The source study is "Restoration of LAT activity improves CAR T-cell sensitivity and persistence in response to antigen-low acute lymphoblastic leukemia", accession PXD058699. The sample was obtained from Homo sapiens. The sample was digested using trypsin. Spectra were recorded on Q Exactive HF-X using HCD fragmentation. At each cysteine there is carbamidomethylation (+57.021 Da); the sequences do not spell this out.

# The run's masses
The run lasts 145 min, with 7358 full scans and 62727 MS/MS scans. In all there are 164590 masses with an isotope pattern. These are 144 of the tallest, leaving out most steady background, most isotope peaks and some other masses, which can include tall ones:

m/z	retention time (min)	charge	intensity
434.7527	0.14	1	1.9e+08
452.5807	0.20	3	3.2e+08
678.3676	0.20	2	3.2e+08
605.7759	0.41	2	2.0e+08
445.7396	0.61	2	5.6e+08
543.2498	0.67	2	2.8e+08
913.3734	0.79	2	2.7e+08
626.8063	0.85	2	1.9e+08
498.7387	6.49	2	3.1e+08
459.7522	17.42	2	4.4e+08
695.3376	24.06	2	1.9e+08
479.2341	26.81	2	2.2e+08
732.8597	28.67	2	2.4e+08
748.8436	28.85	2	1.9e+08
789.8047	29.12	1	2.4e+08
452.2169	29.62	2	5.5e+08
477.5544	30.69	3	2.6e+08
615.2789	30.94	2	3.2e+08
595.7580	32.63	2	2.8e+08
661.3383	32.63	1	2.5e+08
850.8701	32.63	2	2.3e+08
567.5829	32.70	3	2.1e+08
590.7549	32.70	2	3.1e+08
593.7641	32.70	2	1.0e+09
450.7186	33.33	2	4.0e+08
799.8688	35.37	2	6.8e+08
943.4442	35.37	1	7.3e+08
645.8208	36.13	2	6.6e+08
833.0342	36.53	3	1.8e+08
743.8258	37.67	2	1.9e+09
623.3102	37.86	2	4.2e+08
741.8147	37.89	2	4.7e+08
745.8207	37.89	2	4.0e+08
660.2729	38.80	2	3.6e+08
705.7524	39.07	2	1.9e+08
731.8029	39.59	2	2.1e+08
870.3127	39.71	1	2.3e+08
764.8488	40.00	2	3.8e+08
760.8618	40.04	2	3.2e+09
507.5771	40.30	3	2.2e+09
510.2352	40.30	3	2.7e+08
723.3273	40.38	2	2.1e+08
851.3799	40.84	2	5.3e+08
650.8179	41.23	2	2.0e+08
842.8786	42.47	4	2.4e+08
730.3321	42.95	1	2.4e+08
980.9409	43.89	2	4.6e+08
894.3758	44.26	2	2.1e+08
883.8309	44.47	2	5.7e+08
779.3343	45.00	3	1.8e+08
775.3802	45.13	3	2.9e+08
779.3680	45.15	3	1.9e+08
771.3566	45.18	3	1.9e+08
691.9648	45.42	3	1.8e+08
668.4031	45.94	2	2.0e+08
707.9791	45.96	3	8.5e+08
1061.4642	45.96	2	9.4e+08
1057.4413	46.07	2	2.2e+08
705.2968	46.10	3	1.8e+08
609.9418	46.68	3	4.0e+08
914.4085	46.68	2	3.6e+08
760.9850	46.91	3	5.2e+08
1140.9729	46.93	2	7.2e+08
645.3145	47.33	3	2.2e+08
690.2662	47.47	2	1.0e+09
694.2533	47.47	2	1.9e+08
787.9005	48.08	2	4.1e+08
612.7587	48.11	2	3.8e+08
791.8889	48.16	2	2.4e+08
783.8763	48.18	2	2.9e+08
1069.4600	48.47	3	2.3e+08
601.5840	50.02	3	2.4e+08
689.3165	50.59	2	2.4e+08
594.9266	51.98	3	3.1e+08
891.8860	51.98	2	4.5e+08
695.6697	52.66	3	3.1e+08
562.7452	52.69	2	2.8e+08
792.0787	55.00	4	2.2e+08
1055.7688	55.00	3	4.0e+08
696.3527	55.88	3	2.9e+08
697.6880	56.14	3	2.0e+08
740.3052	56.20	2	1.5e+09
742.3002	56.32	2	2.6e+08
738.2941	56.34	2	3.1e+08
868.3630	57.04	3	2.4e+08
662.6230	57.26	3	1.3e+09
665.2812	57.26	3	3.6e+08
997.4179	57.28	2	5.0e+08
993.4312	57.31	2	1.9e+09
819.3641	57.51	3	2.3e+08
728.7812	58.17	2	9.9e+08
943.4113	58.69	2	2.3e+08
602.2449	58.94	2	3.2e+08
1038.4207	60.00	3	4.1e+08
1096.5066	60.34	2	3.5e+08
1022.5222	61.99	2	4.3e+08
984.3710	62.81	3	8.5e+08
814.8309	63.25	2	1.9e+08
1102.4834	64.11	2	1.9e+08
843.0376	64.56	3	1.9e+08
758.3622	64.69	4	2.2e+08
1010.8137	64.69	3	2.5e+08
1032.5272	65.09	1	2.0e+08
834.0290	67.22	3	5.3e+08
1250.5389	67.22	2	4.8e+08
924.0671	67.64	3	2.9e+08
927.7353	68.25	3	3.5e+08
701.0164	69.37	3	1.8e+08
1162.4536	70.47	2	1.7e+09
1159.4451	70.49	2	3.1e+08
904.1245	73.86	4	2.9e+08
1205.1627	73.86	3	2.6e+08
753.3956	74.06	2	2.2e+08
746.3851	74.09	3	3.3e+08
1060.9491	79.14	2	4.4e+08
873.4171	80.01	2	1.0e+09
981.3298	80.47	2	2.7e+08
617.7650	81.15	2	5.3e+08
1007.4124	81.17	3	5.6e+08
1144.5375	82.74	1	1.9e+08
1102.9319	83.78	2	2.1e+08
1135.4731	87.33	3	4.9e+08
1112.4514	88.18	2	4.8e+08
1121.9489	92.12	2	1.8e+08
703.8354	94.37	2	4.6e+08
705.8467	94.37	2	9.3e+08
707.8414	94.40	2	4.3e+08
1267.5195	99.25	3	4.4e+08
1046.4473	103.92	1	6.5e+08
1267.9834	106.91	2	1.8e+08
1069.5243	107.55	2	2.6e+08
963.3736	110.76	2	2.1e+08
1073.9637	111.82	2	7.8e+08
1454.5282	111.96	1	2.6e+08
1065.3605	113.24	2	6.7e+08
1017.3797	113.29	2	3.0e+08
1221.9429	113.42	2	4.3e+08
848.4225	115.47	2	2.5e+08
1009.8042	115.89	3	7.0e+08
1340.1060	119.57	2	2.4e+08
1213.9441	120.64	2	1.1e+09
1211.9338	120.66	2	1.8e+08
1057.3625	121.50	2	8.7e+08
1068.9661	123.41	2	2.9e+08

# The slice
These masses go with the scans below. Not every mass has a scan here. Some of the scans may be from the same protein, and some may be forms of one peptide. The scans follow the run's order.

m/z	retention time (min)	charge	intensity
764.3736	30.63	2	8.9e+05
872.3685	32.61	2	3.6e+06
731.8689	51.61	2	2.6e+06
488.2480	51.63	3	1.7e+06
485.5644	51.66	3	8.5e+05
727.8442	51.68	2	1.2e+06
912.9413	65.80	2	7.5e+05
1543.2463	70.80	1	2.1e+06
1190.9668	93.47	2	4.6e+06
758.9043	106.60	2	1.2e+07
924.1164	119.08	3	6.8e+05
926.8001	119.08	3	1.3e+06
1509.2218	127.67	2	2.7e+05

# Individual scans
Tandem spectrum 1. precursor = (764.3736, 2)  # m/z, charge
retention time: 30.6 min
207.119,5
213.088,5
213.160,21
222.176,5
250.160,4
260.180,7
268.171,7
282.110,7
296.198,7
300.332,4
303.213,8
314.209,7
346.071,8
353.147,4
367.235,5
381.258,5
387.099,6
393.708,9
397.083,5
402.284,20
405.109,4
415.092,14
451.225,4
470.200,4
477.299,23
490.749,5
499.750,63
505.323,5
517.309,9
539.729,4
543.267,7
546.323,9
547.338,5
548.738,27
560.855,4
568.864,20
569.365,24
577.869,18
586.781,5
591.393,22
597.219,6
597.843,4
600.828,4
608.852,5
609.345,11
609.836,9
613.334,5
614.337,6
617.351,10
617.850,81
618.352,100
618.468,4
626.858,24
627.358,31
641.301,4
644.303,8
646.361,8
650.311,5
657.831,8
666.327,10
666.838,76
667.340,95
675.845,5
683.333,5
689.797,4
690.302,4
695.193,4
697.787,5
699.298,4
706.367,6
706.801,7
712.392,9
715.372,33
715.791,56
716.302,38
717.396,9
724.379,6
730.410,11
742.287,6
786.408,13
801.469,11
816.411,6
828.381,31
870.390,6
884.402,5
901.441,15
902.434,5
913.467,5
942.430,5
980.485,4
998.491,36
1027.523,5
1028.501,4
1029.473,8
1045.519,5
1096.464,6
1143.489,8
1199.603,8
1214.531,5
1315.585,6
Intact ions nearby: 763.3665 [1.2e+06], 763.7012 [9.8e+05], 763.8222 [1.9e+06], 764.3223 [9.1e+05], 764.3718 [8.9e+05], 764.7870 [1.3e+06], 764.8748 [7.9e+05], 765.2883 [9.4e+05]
Peaks accounted for: b2 at 213.160, y2 at 222.176, b3-H2O at 296.198, b3 at 314.209, b4-H2O at 367.235, y5 at 477.299, y6-H3PO4 at 546.323, y6 at 644.303, b7-NH3 at 683.333, parent-H3PO4²⁺ at 715.372, y8-H3PO4 at 730.410, y8 at 828.381, y9 at 942.430, y10 at 1029.473, y11-H3PO4 at 1045.519, y11 at 1143.489, y12 at 1214.531, y13 at 1315.585
Plausible peptides:
1. VLTANSNPSS[Phospho]PSAAK[Label:2H(4)], probability 95%
Protein: MRG/MORF4L-binding protein (MRGBP, Q9NV56)

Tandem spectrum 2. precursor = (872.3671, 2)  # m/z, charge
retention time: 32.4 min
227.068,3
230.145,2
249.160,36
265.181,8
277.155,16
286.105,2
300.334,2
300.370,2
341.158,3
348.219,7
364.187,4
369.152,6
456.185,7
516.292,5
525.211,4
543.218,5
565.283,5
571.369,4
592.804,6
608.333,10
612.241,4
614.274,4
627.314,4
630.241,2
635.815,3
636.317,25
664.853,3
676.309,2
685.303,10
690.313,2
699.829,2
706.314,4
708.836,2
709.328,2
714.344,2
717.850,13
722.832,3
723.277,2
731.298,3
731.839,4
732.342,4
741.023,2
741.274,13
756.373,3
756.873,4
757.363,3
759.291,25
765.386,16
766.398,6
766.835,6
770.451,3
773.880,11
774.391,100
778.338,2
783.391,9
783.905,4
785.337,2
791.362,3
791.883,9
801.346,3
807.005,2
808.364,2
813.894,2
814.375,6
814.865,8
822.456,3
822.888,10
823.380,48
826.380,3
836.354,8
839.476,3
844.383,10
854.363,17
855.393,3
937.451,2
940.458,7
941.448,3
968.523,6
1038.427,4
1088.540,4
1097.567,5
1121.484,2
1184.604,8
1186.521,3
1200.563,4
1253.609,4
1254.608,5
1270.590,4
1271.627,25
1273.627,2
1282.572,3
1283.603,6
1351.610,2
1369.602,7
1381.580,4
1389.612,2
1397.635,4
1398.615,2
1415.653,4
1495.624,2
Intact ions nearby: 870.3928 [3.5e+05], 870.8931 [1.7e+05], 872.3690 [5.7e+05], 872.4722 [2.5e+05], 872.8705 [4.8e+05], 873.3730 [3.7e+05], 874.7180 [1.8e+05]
Peaks accounted for: a2 at 249.160, y2 at 265.181, b2 at 277.155, y3-H3PO4 at 348.219, b3 at 364.187, y5-H3PO4 at 608.333, y11-H3PO4²⁺ at 685.303, y5 at 706.314, y12-H3PO4²⁺ at 766.835, y6-H3PO4 at 770.451, parent-H3PO4²⁺ at 823.380, y7-H3PO4 at 937.451, b8 at 1038.427, b10-H3PO4 at 1200.563, y10-H3PO4 at 1282.572, y11-H3PO4 at 1369.602, b11-H3PO4 at 1381.580, b12-H3PO4 at 1495.624
Plausible peptides:
1. LYSSEES[Phospho]R[Label:13C(6)]PYT[Phospho]NK[Label:2H(4)], probability 70%
2. LYSS[Phospho]EESR[Label:13C(6)]PYT[Phospho]NK[Label:2H(4)], probability 25%
Positional isomers that this scan does not fully resolve.
Protein: Cyclin-dependent kinase 13 (CDK13, Q14004)

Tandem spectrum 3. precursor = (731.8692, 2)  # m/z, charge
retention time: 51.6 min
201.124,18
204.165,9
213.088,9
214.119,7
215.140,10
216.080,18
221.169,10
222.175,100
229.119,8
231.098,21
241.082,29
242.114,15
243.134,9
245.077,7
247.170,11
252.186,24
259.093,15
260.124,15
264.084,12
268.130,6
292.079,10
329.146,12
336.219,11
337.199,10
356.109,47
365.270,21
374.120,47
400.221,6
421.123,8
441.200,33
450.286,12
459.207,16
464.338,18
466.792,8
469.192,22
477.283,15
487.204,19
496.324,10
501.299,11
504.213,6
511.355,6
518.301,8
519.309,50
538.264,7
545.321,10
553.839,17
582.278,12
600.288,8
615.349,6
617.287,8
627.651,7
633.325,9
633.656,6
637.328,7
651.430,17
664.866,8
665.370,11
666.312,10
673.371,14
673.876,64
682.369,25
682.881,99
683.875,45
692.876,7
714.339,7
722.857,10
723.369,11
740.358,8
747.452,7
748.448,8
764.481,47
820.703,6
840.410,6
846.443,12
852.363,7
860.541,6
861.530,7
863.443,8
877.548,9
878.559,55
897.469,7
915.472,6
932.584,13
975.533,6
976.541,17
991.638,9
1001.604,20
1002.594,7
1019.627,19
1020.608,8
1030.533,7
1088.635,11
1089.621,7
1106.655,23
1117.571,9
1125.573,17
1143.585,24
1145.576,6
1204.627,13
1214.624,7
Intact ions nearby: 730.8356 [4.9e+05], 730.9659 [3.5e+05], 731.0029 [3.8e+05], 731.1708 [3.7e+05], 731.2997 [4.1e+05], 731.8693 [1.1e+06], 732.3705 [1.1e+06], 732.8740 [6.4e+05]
Peaks accounted for: int(DI-CO) at 201.124, y2-H2O at 204.165, y2 at 222.175, int(DI) at 229.119, a2 at 231.098, b2-H2O at 241.082, int(ED) at 245.077, int(NK[Label:2H(4)]) at 247.170, b2 at 259.093, y3 at 337.199, b3-H2O at 356.109, b3 at 374.120, y4 at 450.286, a4 at 459.207, b4-H2O at 469.192, b4 at 487.204, y9-H3PO4²⁺ at 496.324, y5-H3PO4 at 519.309, y9²⁺ at 545.321, y10-H3PO4²⁺ at 553.839, b5-H2O at 582.278, b5 at 600.288, y5 at 617.287, y6-H3PO4 at 651.430, parent-H3PO4²⁺ at 682.881, b6 at 714.339, parent-H2O²⁺ at 722.857, b7 at 846.443, y7 at 863.443, y8-H3PO4 at 878.559, b8-H3PO4 at 915.472, y8 at 976.541, y9-H3PO4 at 991.638, y9 at 1089.621, y10-H3PO4 at 1106.655, b10-H3PO4 at 1143.585, y10 at 1204.627, b11-H3PO4 at 1214.624
Plausible peptides:
1. EEDILNK[Label:2H(4)]S[Phospho]LDAK[Label:2H(4)], probability 99%
Protein: HAUS augmin-like complex subunit 6 (HAUS6, Q7Z4H7)

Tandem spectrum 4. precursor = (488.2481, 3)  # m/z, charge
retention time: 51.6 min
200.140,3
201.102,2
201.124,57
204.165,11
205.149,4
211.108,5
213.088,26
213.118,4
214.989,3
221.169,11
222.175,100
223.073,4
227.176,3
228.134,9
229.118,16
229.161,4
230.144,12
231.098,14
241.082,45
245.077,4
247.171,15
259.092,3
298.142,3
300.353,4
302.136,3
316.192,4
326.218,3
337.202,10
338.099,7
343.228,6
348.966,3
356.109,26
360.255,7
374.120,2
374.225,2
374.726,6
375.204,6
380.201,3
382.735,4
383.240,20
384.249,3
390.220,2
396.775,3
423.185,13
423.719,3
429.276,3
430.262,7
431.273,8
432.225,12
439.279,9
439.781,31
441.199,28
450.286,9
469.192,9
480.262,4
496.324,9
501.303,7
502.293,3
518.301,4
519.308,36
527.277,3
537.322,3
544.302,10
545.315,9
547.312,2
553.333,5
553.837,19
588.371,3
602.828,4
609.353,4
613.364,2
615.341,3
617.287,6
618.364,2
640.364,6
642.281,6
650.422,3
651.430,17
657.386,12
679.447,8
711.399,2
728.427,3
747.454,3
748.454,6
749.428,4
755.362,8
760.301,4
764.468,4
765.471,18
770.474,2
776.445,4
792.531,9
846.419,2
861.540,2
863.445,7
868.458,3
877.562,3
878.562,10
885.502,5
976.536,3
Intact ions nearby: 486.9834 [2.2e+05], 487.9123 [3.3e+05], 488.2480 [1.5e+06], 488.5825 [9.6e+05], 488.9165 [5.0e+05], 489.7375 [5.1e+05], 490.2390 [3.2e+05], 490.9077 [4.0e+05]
Same neutral mass as scan 3, in a different charge state and at about the same time. Recurring here: that scan's b3, y2, y3, y4, y5, y7, y8 and y9²⁺.
Peaks accounted for: int(LN-CO) at 200.140, int(DI-CO) at 201.124, y2-H2O at 204.165, y2-NH3 at 205.149, y2 at 222.175, int(IL) at 227.176, int(LN) at 228.134, int(DI) at 229.118, a2 at 231.098, b2-H2O at 241.082, int(ED) at 245.077, int(NK[Label:2H(4)]) at 247.171, b2 at 259.092, y6-H3PO4²⁺ at 326.218, y3 at 337.202, b3-H2O at 356.109, int(LNK[Label:2H(4)]) at 360.255, b3 at 374.120, y6²⁺ at 375.204, y7-H3PO4²⁺ at 383.240, y7-NH3²⁺ at 423.719, y7²⁺ at 432.225, y8-H3PO4²⁺ at 439.781, y4 at 450.286, b4-H2O at 469.192, y8-NH3²⁺ at 480.262, y9-H3PO4²⁺ at 496.324, y5-H3PO4 at 519.308, y9²⁺ at 545.315, y10-H3PO4²⁺ at 553.837, y10²⁺ at 602.828, y5 at 617.287, y11-H3PO4²⁺ at 618.364, y6-H3PO4 at 651.430, y7-H3PO4 at 765.471, y7-NH3 at 846.419, y7 at 863.445, y8-H3PO4 at 878.562, y8 at 976.536
Plausible peptides:
1. EEDILNK[Label:2H(4)]S[Phospho]LDAK[Label:2H(4)], probability 99%
Protein: HAUS augmin-like complex subunit 6 (HAUS6, Q7Z4H7)

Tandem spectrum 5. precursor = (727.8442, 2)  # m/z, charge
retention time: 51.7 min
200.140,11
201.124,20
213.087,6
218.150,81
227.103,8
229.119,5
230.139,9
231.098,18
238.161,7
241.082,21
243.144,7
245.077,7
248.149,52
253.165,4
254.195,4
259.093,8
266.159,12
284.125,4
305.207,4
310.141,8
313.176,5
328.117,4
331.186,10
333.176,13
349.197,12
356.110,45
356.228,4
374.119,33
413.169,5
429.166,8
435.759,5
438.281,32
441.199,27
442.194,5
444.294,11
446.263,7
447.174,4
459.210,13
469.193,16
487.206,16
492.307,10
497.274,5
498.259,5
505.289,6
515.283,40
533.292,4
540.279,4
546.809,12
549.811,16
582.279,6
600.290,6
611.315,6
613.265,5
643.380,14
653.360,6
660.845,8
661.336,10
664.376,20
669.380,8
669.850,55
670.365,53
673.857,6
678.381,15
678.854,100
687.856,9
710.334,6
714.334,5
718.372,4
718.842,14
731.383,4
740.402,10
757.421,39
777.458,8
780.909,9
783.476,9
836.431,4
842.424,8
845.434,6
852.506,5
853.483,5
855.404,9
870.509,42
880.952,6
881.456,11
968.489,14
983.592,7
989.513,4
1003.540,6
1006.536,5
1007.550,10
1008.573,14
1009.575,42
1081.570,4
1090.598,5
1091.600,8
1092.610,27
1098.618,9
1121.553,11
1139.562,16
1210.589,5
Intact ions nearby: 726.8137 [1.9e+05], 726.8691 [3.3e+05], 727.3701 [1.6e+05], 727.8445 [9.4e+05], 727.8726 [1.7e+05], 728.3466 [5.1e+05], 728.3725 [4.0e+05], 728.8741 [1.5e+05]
Compared with scan 4, the neutral mass is about 8.05 Da lighter. Recurring here: scan 4's b2 and b3. Moved by the same mass: that scan's y7 to 855.404, y8 to 968.489.
Peaks accounted for: y2-H2O at 200.140, y2-NH3 at 201.124, y2 at 218.150, int(DI) at 229.119, a2 at 231.098, b2-H2O at 241.082, int(NK) at 243.144, int(ED) at 245.077, b2 at 259.093, y3 at 333.176, b3-H2O at 356.110, int(LNK) at 356.228, b3 at 374.119, y8-H3PO4²⁺ at 435.759, y4 at 446.263, a4 at 459.210, b4-H2O at 469.193, b4 at 487.206, y9-H3PO4²⁺ at 492.307, y5-H3PO4 at 515.283, y10-H3PO4²⁺ at 549.811, b5-H2O at 582.279, b5 at 600.290, y5 at 613.265, y6-H3PO4 at 643.380, parent-H3PO4²⁺ at 678.854, b6 at 714.334, parent-H2O²⁺ at 718.842, y7-H3PO4 at 757.421, b7 at 842.424, y7 at 855.404, y8-H3PO4 at 870.509, y8 at 968.489, y9-H3PO4 at 983.592, y9 at 1081.570, y10-H3PO4 at 1098.618, b10-H3PO4 at 1139.562, b11-H3PO4 at 1210.589
Plausible peptides:
1. EEDILNKS[Phospho]LDAK, probability 99%
Protein: HAUS augmin-like complex subunit 6 (HAUS6, Q7Z4H7)

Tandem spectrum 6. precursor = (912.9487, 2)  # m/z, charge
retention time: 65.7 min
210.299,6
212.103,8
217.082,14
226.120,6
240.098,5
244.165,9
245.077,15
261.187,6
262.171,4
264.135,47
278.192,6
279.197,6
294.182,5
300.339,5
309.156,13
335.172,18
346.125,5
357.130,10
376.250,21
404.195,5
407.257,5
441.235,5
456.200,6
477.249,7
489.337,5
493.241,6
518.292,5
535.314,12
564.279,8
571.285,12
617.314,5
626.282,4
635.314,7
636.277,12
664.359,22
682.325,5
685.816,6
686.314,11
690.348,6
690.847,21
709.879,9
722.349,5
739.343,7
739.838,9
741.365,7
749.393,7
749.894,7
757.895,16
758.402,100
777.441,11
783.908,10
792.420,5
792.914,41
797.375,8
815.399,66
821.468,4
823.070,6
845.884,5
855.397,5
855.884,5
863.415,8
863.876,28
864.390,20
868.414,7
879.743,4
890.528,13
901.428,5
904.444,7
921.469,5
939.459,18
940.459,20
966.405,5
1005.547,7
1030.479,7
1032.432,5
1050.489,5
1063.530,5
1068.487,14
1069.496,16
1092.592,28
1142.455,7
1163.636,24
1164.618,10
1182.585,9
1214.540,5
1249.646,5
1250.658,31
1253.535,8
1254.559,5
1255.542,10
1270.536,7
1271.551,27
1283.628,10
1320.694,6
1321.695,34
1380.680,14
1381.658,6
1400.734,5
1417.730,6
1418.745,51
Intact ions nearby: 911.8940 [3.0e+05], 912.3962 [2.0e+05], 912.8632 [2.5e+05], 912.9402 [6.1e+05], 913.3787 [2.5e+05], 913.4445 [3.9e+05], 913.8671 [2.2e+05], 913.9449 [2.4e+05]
Peaks accounted for: b3-H3PO4 at 212.103, y2-H2O at 261.187, y2-NH3 at 262.171, y2 at 279.197, b4-H3PO4 at 309.156, y3 at 407.257, b6-H3PO4 at 477.249, y4-NH3 at 518.292, y4 at 535.314, b7-H3PO4 at 564.279, y11-NH3²⁺ at 617.314, b8-H3PO4 at 635.314, y5 at 664.359, y13²⁺ at 709.879, b9-H3PO4 at 722.349, y14-H2O²⁺ at 749.393, y14-NH3²⁺ at 749.894, y14²⁺ at 758.402, y6 at 777.441, y15-H3PO4²⁺ at 792.914, y16-H2O²⁺ at 868.414, y7 at 890.528, y8 at 1005.547, y9 at 1092.592, y10 at 1163.636, y11 at 1250.658, y12 at 1321.695, y13-H2O at 1400.734, y13 at 1418.745
Plausible peptides:
1. AAS[Phospho]PPASASDLIEQQQK[Label:2H(4)], probability 90%
Protein: Striatin-interacting protein 1 (STRIP1, Q5VSL9)

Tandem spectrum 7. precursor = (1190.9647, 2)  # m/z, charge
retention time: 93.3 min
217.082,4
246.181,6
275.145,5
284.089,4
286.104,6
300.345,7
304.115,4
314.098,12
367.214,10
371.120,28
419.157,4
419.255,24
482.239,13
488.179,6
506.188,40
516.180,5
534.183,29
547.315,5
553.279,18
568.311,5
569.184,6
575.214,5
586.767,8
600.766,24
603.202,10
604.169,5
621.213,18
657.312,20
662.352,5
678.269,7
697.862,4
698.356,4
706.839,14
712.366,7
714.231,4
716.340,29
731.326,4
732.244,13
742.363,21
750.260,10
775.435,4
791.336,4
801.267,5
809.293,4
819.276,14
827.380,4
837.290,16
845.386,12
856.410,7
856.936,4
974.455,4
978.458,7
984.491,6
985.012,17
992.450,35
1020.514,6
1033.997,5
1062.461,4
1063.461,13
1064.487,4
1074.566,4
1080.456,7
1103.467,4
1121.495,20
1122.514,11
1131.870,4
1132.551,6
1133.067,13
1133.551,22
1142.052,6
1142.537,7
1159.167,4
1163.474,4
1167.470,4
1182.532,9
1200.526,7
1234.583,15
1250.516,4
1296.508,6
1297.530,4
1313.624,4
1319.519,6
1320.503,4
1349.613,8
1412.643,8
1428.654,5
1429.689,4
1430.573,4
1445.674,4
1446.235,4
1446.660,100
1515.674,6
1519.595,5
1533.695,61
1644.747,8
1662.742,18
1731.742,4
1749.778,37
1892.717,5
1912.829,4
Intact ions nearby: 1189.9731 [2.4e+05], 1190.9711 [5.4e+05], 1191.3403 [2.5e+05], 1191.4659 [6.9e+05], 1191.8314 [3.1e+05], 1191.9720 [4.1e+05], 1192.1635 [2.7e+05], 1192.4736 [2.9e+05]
Peaks accounted for: int(SE) at 217.082, int(SES-H2O) at 286.104, int(SES) at 304.115, b3-H3PO4 at 314.098, y3 at 367.214, b4-H3PO4 at 371.120, y4 at 482.239, b5-H3PO4 at 534.183, y5 at 553.279, b6-H3PO4 at 621.213, y6 at 716.340, int(PDLEFE) at 731.326, b7-H3PO4 at 750.260, y7-H2O at 827.380, b8-H3PO4 at 837.290, y7 at 845.386, y8-H2O at 974.455, y8 at 992.450, y9 at 1121.495, y10 at 1234.583, y11 at 1349.613, y12-H2O at 1428.654, y12 at 1446.660, y13-H2O at 1515.674, y13 at 1533.695, y14-H2O at 1644.747, y14 at 1662.742, y15-H2O at 1731.742, y15 at 1749.778, y16 at 1912.829
Plausible peptides:
1. DS[Phospho]EGYSESPDLEFEYADTDK[Label:2H(4)], probability 99%
Protein: Striatin-interacting protein 1 (STRIP1, Q5VSL9)

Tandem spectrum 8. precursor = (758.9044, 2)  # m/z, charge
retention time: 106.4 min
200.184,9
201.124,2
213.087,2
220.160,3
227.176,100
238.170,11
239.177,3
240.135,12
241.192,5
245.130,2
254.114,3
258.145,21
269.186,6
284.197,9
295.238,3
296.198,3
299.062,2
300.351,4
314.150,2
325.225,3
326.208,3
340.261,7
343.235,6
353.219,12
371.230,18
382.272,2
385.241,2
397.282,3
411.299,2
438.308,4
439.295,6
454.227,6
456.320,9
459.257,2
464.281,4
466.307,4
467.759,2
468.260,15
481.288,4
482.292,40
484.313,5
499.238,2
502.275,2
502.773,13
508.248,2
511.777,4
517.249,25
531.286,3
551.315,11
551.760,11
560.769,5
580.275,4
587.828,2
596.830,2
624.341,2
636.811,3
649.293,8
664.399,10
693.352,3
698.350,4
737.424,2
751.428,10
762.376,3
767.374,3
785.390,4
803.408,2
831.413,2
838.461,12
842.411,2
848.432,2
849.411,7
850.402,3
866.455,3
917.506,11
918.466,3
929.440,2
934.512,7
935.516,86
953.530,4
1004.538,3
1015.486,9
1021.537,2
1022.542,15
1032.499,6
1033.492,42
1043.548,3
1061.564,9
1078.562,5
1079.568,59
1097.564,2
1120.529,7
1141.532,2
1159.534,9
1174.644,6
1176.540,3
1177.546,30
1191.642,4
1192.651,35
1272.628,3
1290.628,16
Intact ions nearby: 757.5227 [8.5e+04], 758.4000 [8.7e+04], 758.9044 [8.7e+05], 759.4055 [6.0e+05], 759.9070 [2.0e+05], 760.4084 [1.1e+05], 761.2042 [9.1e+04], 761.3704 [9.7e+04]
Peaks accounted for: none made
Plausible peptides: no peptide assigned

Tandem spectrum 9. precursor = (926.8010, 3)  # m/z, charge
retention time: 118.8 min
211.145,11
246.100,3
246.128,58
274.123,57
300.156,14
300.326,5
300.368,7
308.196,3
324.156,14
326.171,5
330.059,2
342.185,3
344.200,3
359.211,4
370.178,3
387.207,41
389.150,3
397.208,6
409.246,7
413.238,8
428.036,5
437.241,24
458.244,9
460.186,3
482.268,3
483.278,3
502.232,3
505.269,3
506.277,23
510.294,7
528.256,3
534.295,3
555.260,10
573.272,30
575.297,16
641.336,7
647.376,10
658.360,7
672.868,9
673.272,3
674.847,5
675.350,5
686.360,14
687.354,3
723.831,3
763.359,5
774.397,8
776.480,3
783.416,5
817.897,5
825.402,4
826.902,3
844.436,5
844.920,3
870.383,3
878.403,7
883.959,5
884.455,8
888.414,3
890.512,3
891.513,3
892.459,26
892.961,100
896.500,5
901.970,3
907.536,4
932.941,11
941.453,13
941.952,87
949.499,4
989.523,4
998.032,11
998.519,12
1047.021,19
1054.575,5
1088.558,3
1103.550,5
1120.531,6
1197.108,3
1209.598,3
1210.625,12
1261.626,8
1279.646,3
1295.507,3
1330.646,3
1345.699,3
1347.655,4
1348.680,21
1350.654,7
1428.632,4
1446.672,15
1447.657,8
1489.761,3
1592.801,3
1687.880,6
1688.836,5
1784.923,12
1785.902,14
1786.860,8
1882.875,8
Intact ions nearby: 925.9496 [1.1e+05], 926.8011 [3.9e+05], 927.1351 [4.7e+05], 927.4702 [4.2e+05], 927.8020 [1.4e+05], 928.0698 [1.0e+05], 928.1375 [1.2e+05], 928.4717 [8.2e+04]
Peaks accounted for: int(LP) at 211.145, a2 at 246.128, b2 at 274.123, int(LAD) at 300.156, int(PLP) at 308.196, int(PPE) at 324.156, int(DLP) at 326.171, a3 at 359.211, b3 at 387.207, int(ADLP) at 397.208, int(LLAD) at 413.238, int(LPPE) at 437.241, b4 at 458.244, y4 at 506.277, int(PLPPE) at 534.295, b5-H2O at 555.260, b5 at 573.272, y5-H3PO4 at 575.297, int(PLPPEL) at 647.376, a6 at 658.360, y5 at 673.272, y13-H3PO4²⁺ at 674.847, y13-H3PO4²⁺ M+1 at 675.350, b6 at 686.360, y13²⁺ at 723.831, b7 at 783.416, y16-H3PO4²⁺ at 844.436, y17-H3PO4²⁺ at 892.961, b8 at 896.500, y8-H3PO4 at 907.536, y17-H2O²⁺ at 932.941, y17²⁺ at 941.952, y18-H3PO4²⁺ at 949.499, y19-H3PO4²⁺ at 998.032, y19²⁺ at 1047.021, y20-H3PO4²⁺ at 1054.575, y20²⁺ at 1103.550, y9 at 1120.531, y13-H3PO4 at 1348.680, y13-H2O at 1428.632, y13 at 1446.672, y16-H3PO4 at 1687.880, y17-H3PO4 at 1784.923, y17 at 1882.875
Plausible peptides:
1. CLLADLPLPPELPGGDDLSK[Label:2H(4)]S[Phospho]PEEK[Label:2H(4)], probability 99%
Protein: Cyclin-dependent kinase 13 (CDK13, Q14004)

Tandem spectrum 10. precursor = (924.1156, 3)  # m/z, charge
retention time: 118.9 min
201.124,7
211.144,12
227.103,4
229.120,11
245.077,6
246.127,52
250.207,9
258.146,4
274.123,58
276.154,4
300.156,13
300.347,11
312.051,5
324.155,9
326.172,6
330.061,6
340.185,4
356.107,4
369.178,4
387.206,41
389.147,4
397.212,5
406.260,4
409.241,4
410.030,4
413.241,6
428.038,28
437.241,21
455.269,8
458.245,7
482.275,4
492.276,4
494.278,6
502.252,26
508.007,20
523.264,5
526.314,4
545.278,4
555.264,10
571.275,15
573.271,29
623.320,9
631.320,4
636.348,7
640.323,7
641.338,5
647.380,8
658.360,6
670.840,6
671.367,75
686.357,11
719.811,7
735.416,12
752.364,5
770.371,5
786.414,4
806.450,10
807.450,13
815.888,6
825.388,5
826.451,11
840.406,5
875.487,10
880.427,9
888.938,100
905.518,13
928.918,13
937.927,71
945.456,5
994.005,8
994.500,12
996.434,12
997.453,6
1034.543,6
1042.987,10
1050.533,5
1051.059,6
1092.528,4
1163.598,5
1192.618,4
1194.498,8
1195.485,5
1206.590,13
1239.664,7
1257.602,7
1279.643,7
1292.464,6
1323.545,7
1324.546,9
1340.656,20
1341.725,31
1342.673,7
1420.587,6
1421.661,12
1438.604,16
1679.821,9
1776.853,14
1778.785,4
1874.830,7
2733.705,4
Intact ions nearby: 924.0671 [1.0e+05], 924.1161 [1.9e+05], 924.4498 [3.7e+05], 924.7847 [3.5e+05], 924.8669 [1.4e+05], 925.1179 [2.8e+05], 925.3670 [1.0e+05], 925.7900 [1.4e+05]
Against scan 9, the neutral mass is about 8.06 Da lighter. Shared peaks include that scan's b2, b3, b4, b5 and b6. Shifted by that mass, divided by the ion's charge: scan 9's y13 to 1438.604, y13²⁺ to 719.811, y17 to 1874.830, y17²⁺ to 937.927, y19²⁺ to 1042.987.
Peaks accounted for: int(LS) at 201.124, int(LP) at 211.144, int(PE) at 227.103, int(DL) at 229.120, a2 at 246.127, y2-H2O at 258.146, b2 at 274.123, y2 at 276.154, int(LAD) at 300.156, int(PPE) at 324.155, int(DLP) at 326.172, int(PEL) at 340.185, b3 at 387.206, int(LLAD) at 413.241, int(LPPE) at 437.241, b4 at 458.245, y4 at 502.252, a5 at 545.278, b5-H2O at 555.264, y5-H3PO4 at 571.275, b5 at 573.271, int(PLPPEL) at 647.380, a6 at 658.360, b6 at 686.357, y13²⁺ at 719.811, y7-H3PO4 at 786.414, y16-H3PO4²⁺ at 840.406, y17-H3PO4²⁺ at 888.938, y17-H2O²⁺ at 928.918, y17²⁺ at 937.927, y19-H3PO4²⁺ at 994.005, y19-H3PO4²⁺ M+1 at 994.500, y8 at 997.453, y19²⁺ at 1042.987, y20-H3PO4²⁺ at 1050.533, y12-H2O at 1323.545, y12-NH3 at 1324.546, y13-H3PO4 at 1340.656, y13-H2O at 1420.587, y13 at 1438.604, y16-H3PO4 at 1679.821, y17-H3PO4 at 1776.853, y17 at 1874.830
Plausible peptides:
1. CLLADLPLPPELPGGDDLSKS[Phospho]PEEK, probability 95%
Protein: Cyclin-dependent kinase 13 (CDK13, Q14004)

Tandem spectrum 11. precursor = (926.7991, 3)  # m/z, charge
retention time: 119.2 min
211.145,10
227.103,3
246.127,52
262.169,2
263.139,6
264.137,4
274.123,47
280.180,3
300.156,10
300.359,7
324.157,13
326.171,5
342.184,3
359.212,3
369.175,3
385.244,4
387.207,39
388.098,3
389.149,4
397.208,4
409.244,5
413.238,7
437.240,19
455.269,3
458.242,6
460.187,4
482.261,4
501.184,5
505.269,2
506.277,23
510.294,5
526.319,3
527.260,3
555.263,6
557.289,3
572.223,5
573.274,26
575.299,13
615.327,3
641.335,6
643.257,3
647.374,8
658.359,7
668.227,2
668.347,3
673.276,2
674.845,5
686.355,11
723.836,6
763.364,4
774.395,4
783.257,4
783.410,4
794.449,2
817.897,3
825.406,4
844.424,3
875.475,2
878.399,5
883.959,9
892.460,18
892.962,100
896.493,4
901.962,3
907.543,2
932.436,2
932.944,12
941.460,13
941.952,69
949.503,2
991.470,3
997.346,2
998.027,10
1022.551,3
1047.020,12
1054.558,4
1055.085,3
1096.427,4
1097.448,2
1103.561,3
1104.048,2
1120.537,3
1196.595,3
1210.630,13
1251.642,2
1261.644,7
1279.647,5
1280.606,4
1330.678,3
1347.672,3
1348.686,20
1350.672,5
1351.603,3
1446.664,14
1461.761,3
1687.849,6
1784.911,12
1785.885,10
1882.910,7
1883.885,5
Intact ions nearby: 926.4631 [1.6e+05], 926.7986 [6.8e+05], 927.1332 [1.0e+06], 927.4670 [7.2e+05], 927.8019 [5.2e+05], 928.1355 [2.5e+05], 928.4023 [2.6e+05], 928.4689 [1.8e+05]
The same precursor as scan 9 and at about the same time. Recurring here: that scan's y5, y9, y13, y13²⁺, y17, y17²⁺, y19²⁺ and y20²⁺.
Peaks accounted for: int(LP) at 211.145, int(PE) at 227.103, a2 at 246.127, y2-H2O at 262.169, b2 at 274.123, y2 at 280.180, int(LAD) at 300.156, int(PPE) at 324.157, int(DLP) at 326.171, a3 at 359.212, b3 at 387.207, int(ADLP) at 397.208, int(LLAD) at 413.238, int(LPPE) at 437.240, b4 at 458.242, y4 at 506.277, b5-H2O at 555.263, b5 at 573.274, y5-H3PO4 at 575.299, int(PLPPEL) at 647.374, a6 at 658.359, b6-H2O at 668.347, y5 at 673.276, y13-H3PO4²⁺ at 674.845, b6 at 686.355, y13²⁺ at 723.836, b7 at 783.410, y7-H3PO4 at 794.449, y17-H3PO4²⁺ at 892.962, b8 at 896.493, y8-H3PO4 at 907.543, y17-H2O²⁺ at 932.944, y17²⁺ at 941.952, y18-H3PO4²⁺ at 949.503, y19-H3PO4²⁺ at 998.027, y19²⁺ at 1047.020, y20²⁺ at 1103.561, y9 at 1120.537, y22²⁺ at 1196.595, y12-H3PO4 at 1251.642, y13-H3PO4 at 1348.686, y13 at 1446.664, y14-H3PO4 at 1461.761, y17-H3PO4 at 1784.911, y17 at 1882.910
Plausible peptides:
1. CLLADLPLPPELPGGDDLSK[Label:2H(4)]S[Phospho]PEEK[Label:2H(4)], probability 99%
Protein: Cyclin-dependent kinase 13 (CDK13, Q14004)

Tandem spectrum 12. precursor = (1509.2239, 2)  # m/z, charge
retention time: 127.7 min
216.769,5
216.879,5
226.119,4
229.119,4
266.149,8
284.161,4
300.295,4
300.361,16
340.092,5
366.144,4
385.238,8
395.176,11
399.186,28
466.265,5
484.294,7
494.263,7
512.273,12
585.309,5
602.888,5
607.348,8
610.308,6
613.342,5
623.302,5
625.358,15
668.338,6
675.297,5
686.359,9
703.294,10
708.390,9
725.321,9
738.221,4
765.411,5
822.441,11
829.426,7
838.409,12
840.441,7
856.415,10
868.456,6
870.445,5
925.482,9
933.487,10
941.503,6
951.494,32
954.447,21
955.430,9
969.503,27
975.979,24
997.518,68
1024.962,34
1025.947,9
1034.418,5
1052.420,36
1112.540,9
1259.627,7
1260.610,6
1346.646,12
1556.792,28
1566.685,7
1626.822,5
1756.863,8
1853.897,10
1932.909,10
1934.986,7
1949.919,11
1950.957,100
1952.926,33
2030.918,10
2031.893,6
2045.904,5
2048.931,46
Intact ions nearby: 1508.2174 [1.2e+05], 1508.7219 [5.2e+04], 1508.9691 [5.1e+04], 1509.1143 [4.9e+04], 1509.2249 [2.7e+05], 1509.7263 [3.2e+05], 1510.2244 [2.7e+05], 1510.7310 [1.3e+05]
Peaks accounted for: int(DL) at 229.119, int(PSV-H2O) at 266.149, int(PSV) at 284.161, y3 at 385.238, int(PSVD) at 399.186, int(PSVDL) at 512.273, b6-H2O at 610.308, y5 at 613.342, int(PSVDLL) at 625.358, int(PPMS[Phospho]PL) at 703.294, b7-H2O at 725.321, y7 at 829.426, b8-H2O at 838.409, b8 at 856.415, b9-H2O at 951.494, b9 at 969.503, y18-H3PO4²⁺ at 975.979, y9 at 997.518, y18²⁺ at 1024.962, y10 at 1112.540, y11 at 1259.627, y12 at 1346.646, y14 at 1556.792, y16-H3PO4 at 1756.863, y17-H3PO4 at 1853.897, y18-H3PO4 at 1950.957, y18-H2O at 2030.918, y18-NH3 at 2031.893, y18 at 2048.931
Plausible peptides:
1. GWTPSVDLLPPMS[Phospho]PLSFDPASEEVYAK[Label:2H(4)], probability 90%
Protein: HAUS augmin-like complex subunit 6 (HAUS6, Q7Z4H7)

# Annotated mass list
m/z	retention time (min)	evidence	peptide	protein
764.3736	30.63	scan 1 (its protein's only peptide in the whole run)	VLTANSNPSS[Phospho]PSAAK[Label:2H(4)]	MRGBP (rests on one peptide)
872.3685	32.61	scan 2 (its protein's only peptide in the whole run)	LYSSEES[Phospho]R[Label:13C(6)]PYT[Phospho]NK[Label:2H(4)] (site uncertain)	CDK13 (rests on one peptide)
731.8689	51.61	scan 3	EEDILNK[Label:2H(4)]S[Phospho]LDAK[Label:2H(4)]	HAUS6
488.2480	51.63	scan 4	EEDILNK[Label:2H(4)]S[Phospho]LDAK[Label:2H(4)]	HAUS6
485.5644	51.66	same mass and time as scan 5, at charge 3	EEDILNKS[Phospho]LDAK	HAUS6
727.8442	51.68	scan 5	EEDILNKS[Phospho]LDAK	HAUS6
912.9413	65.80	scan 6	AAS[Phospho]PPASASDLIEQQQK[Label:2H(4)]	STRIP1
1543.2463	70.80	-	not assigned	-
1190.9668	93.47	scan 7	DS[Phospho]EGYSESPDLEFEYADTDK[Label:2H(4)]	STRIP1
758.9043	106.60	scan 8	not assigned	-
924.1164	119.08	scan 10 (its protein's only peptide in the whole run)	CLLADLPLPPELPGGDDLSKS[Phospho]PEEK	CDK13 (rests on one peptide)
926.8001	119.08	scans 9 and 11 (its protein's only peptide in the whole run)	CLLADLPLPPELPGGDDLSK[Label:2H(4)]S[Phospho]PEEK[Label:2H(4)]	CDK13 (rests on one peptide)
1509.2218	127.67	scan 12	GWTPSVDLLPPMS[Phospho]PLSFDPASEEVYAK[Label:2H(4)]	HAUS6

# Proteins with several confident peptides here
- Scans 2, 9, 10 and 11: 2 peptides of Cyclin-dependent kinase 13 (CDK13, Q14004). These scans cover residues 644-668 and 861-873 of its 1512 residues.
- Scans 3, 4, 5 and 12: 2 peptides of HAUS augmin-like complex subunit 6 (HAUS6, Q7Z4H7). These scans cover residues 394-420 and 936-947 of its 955 residues.
- Scans 6 and 7: 2 peptides of Striatin-interacting protein 1 (STRIP1, Q5VSL9). These scans cover residues 58-77 and 333-349 of its 837 residues.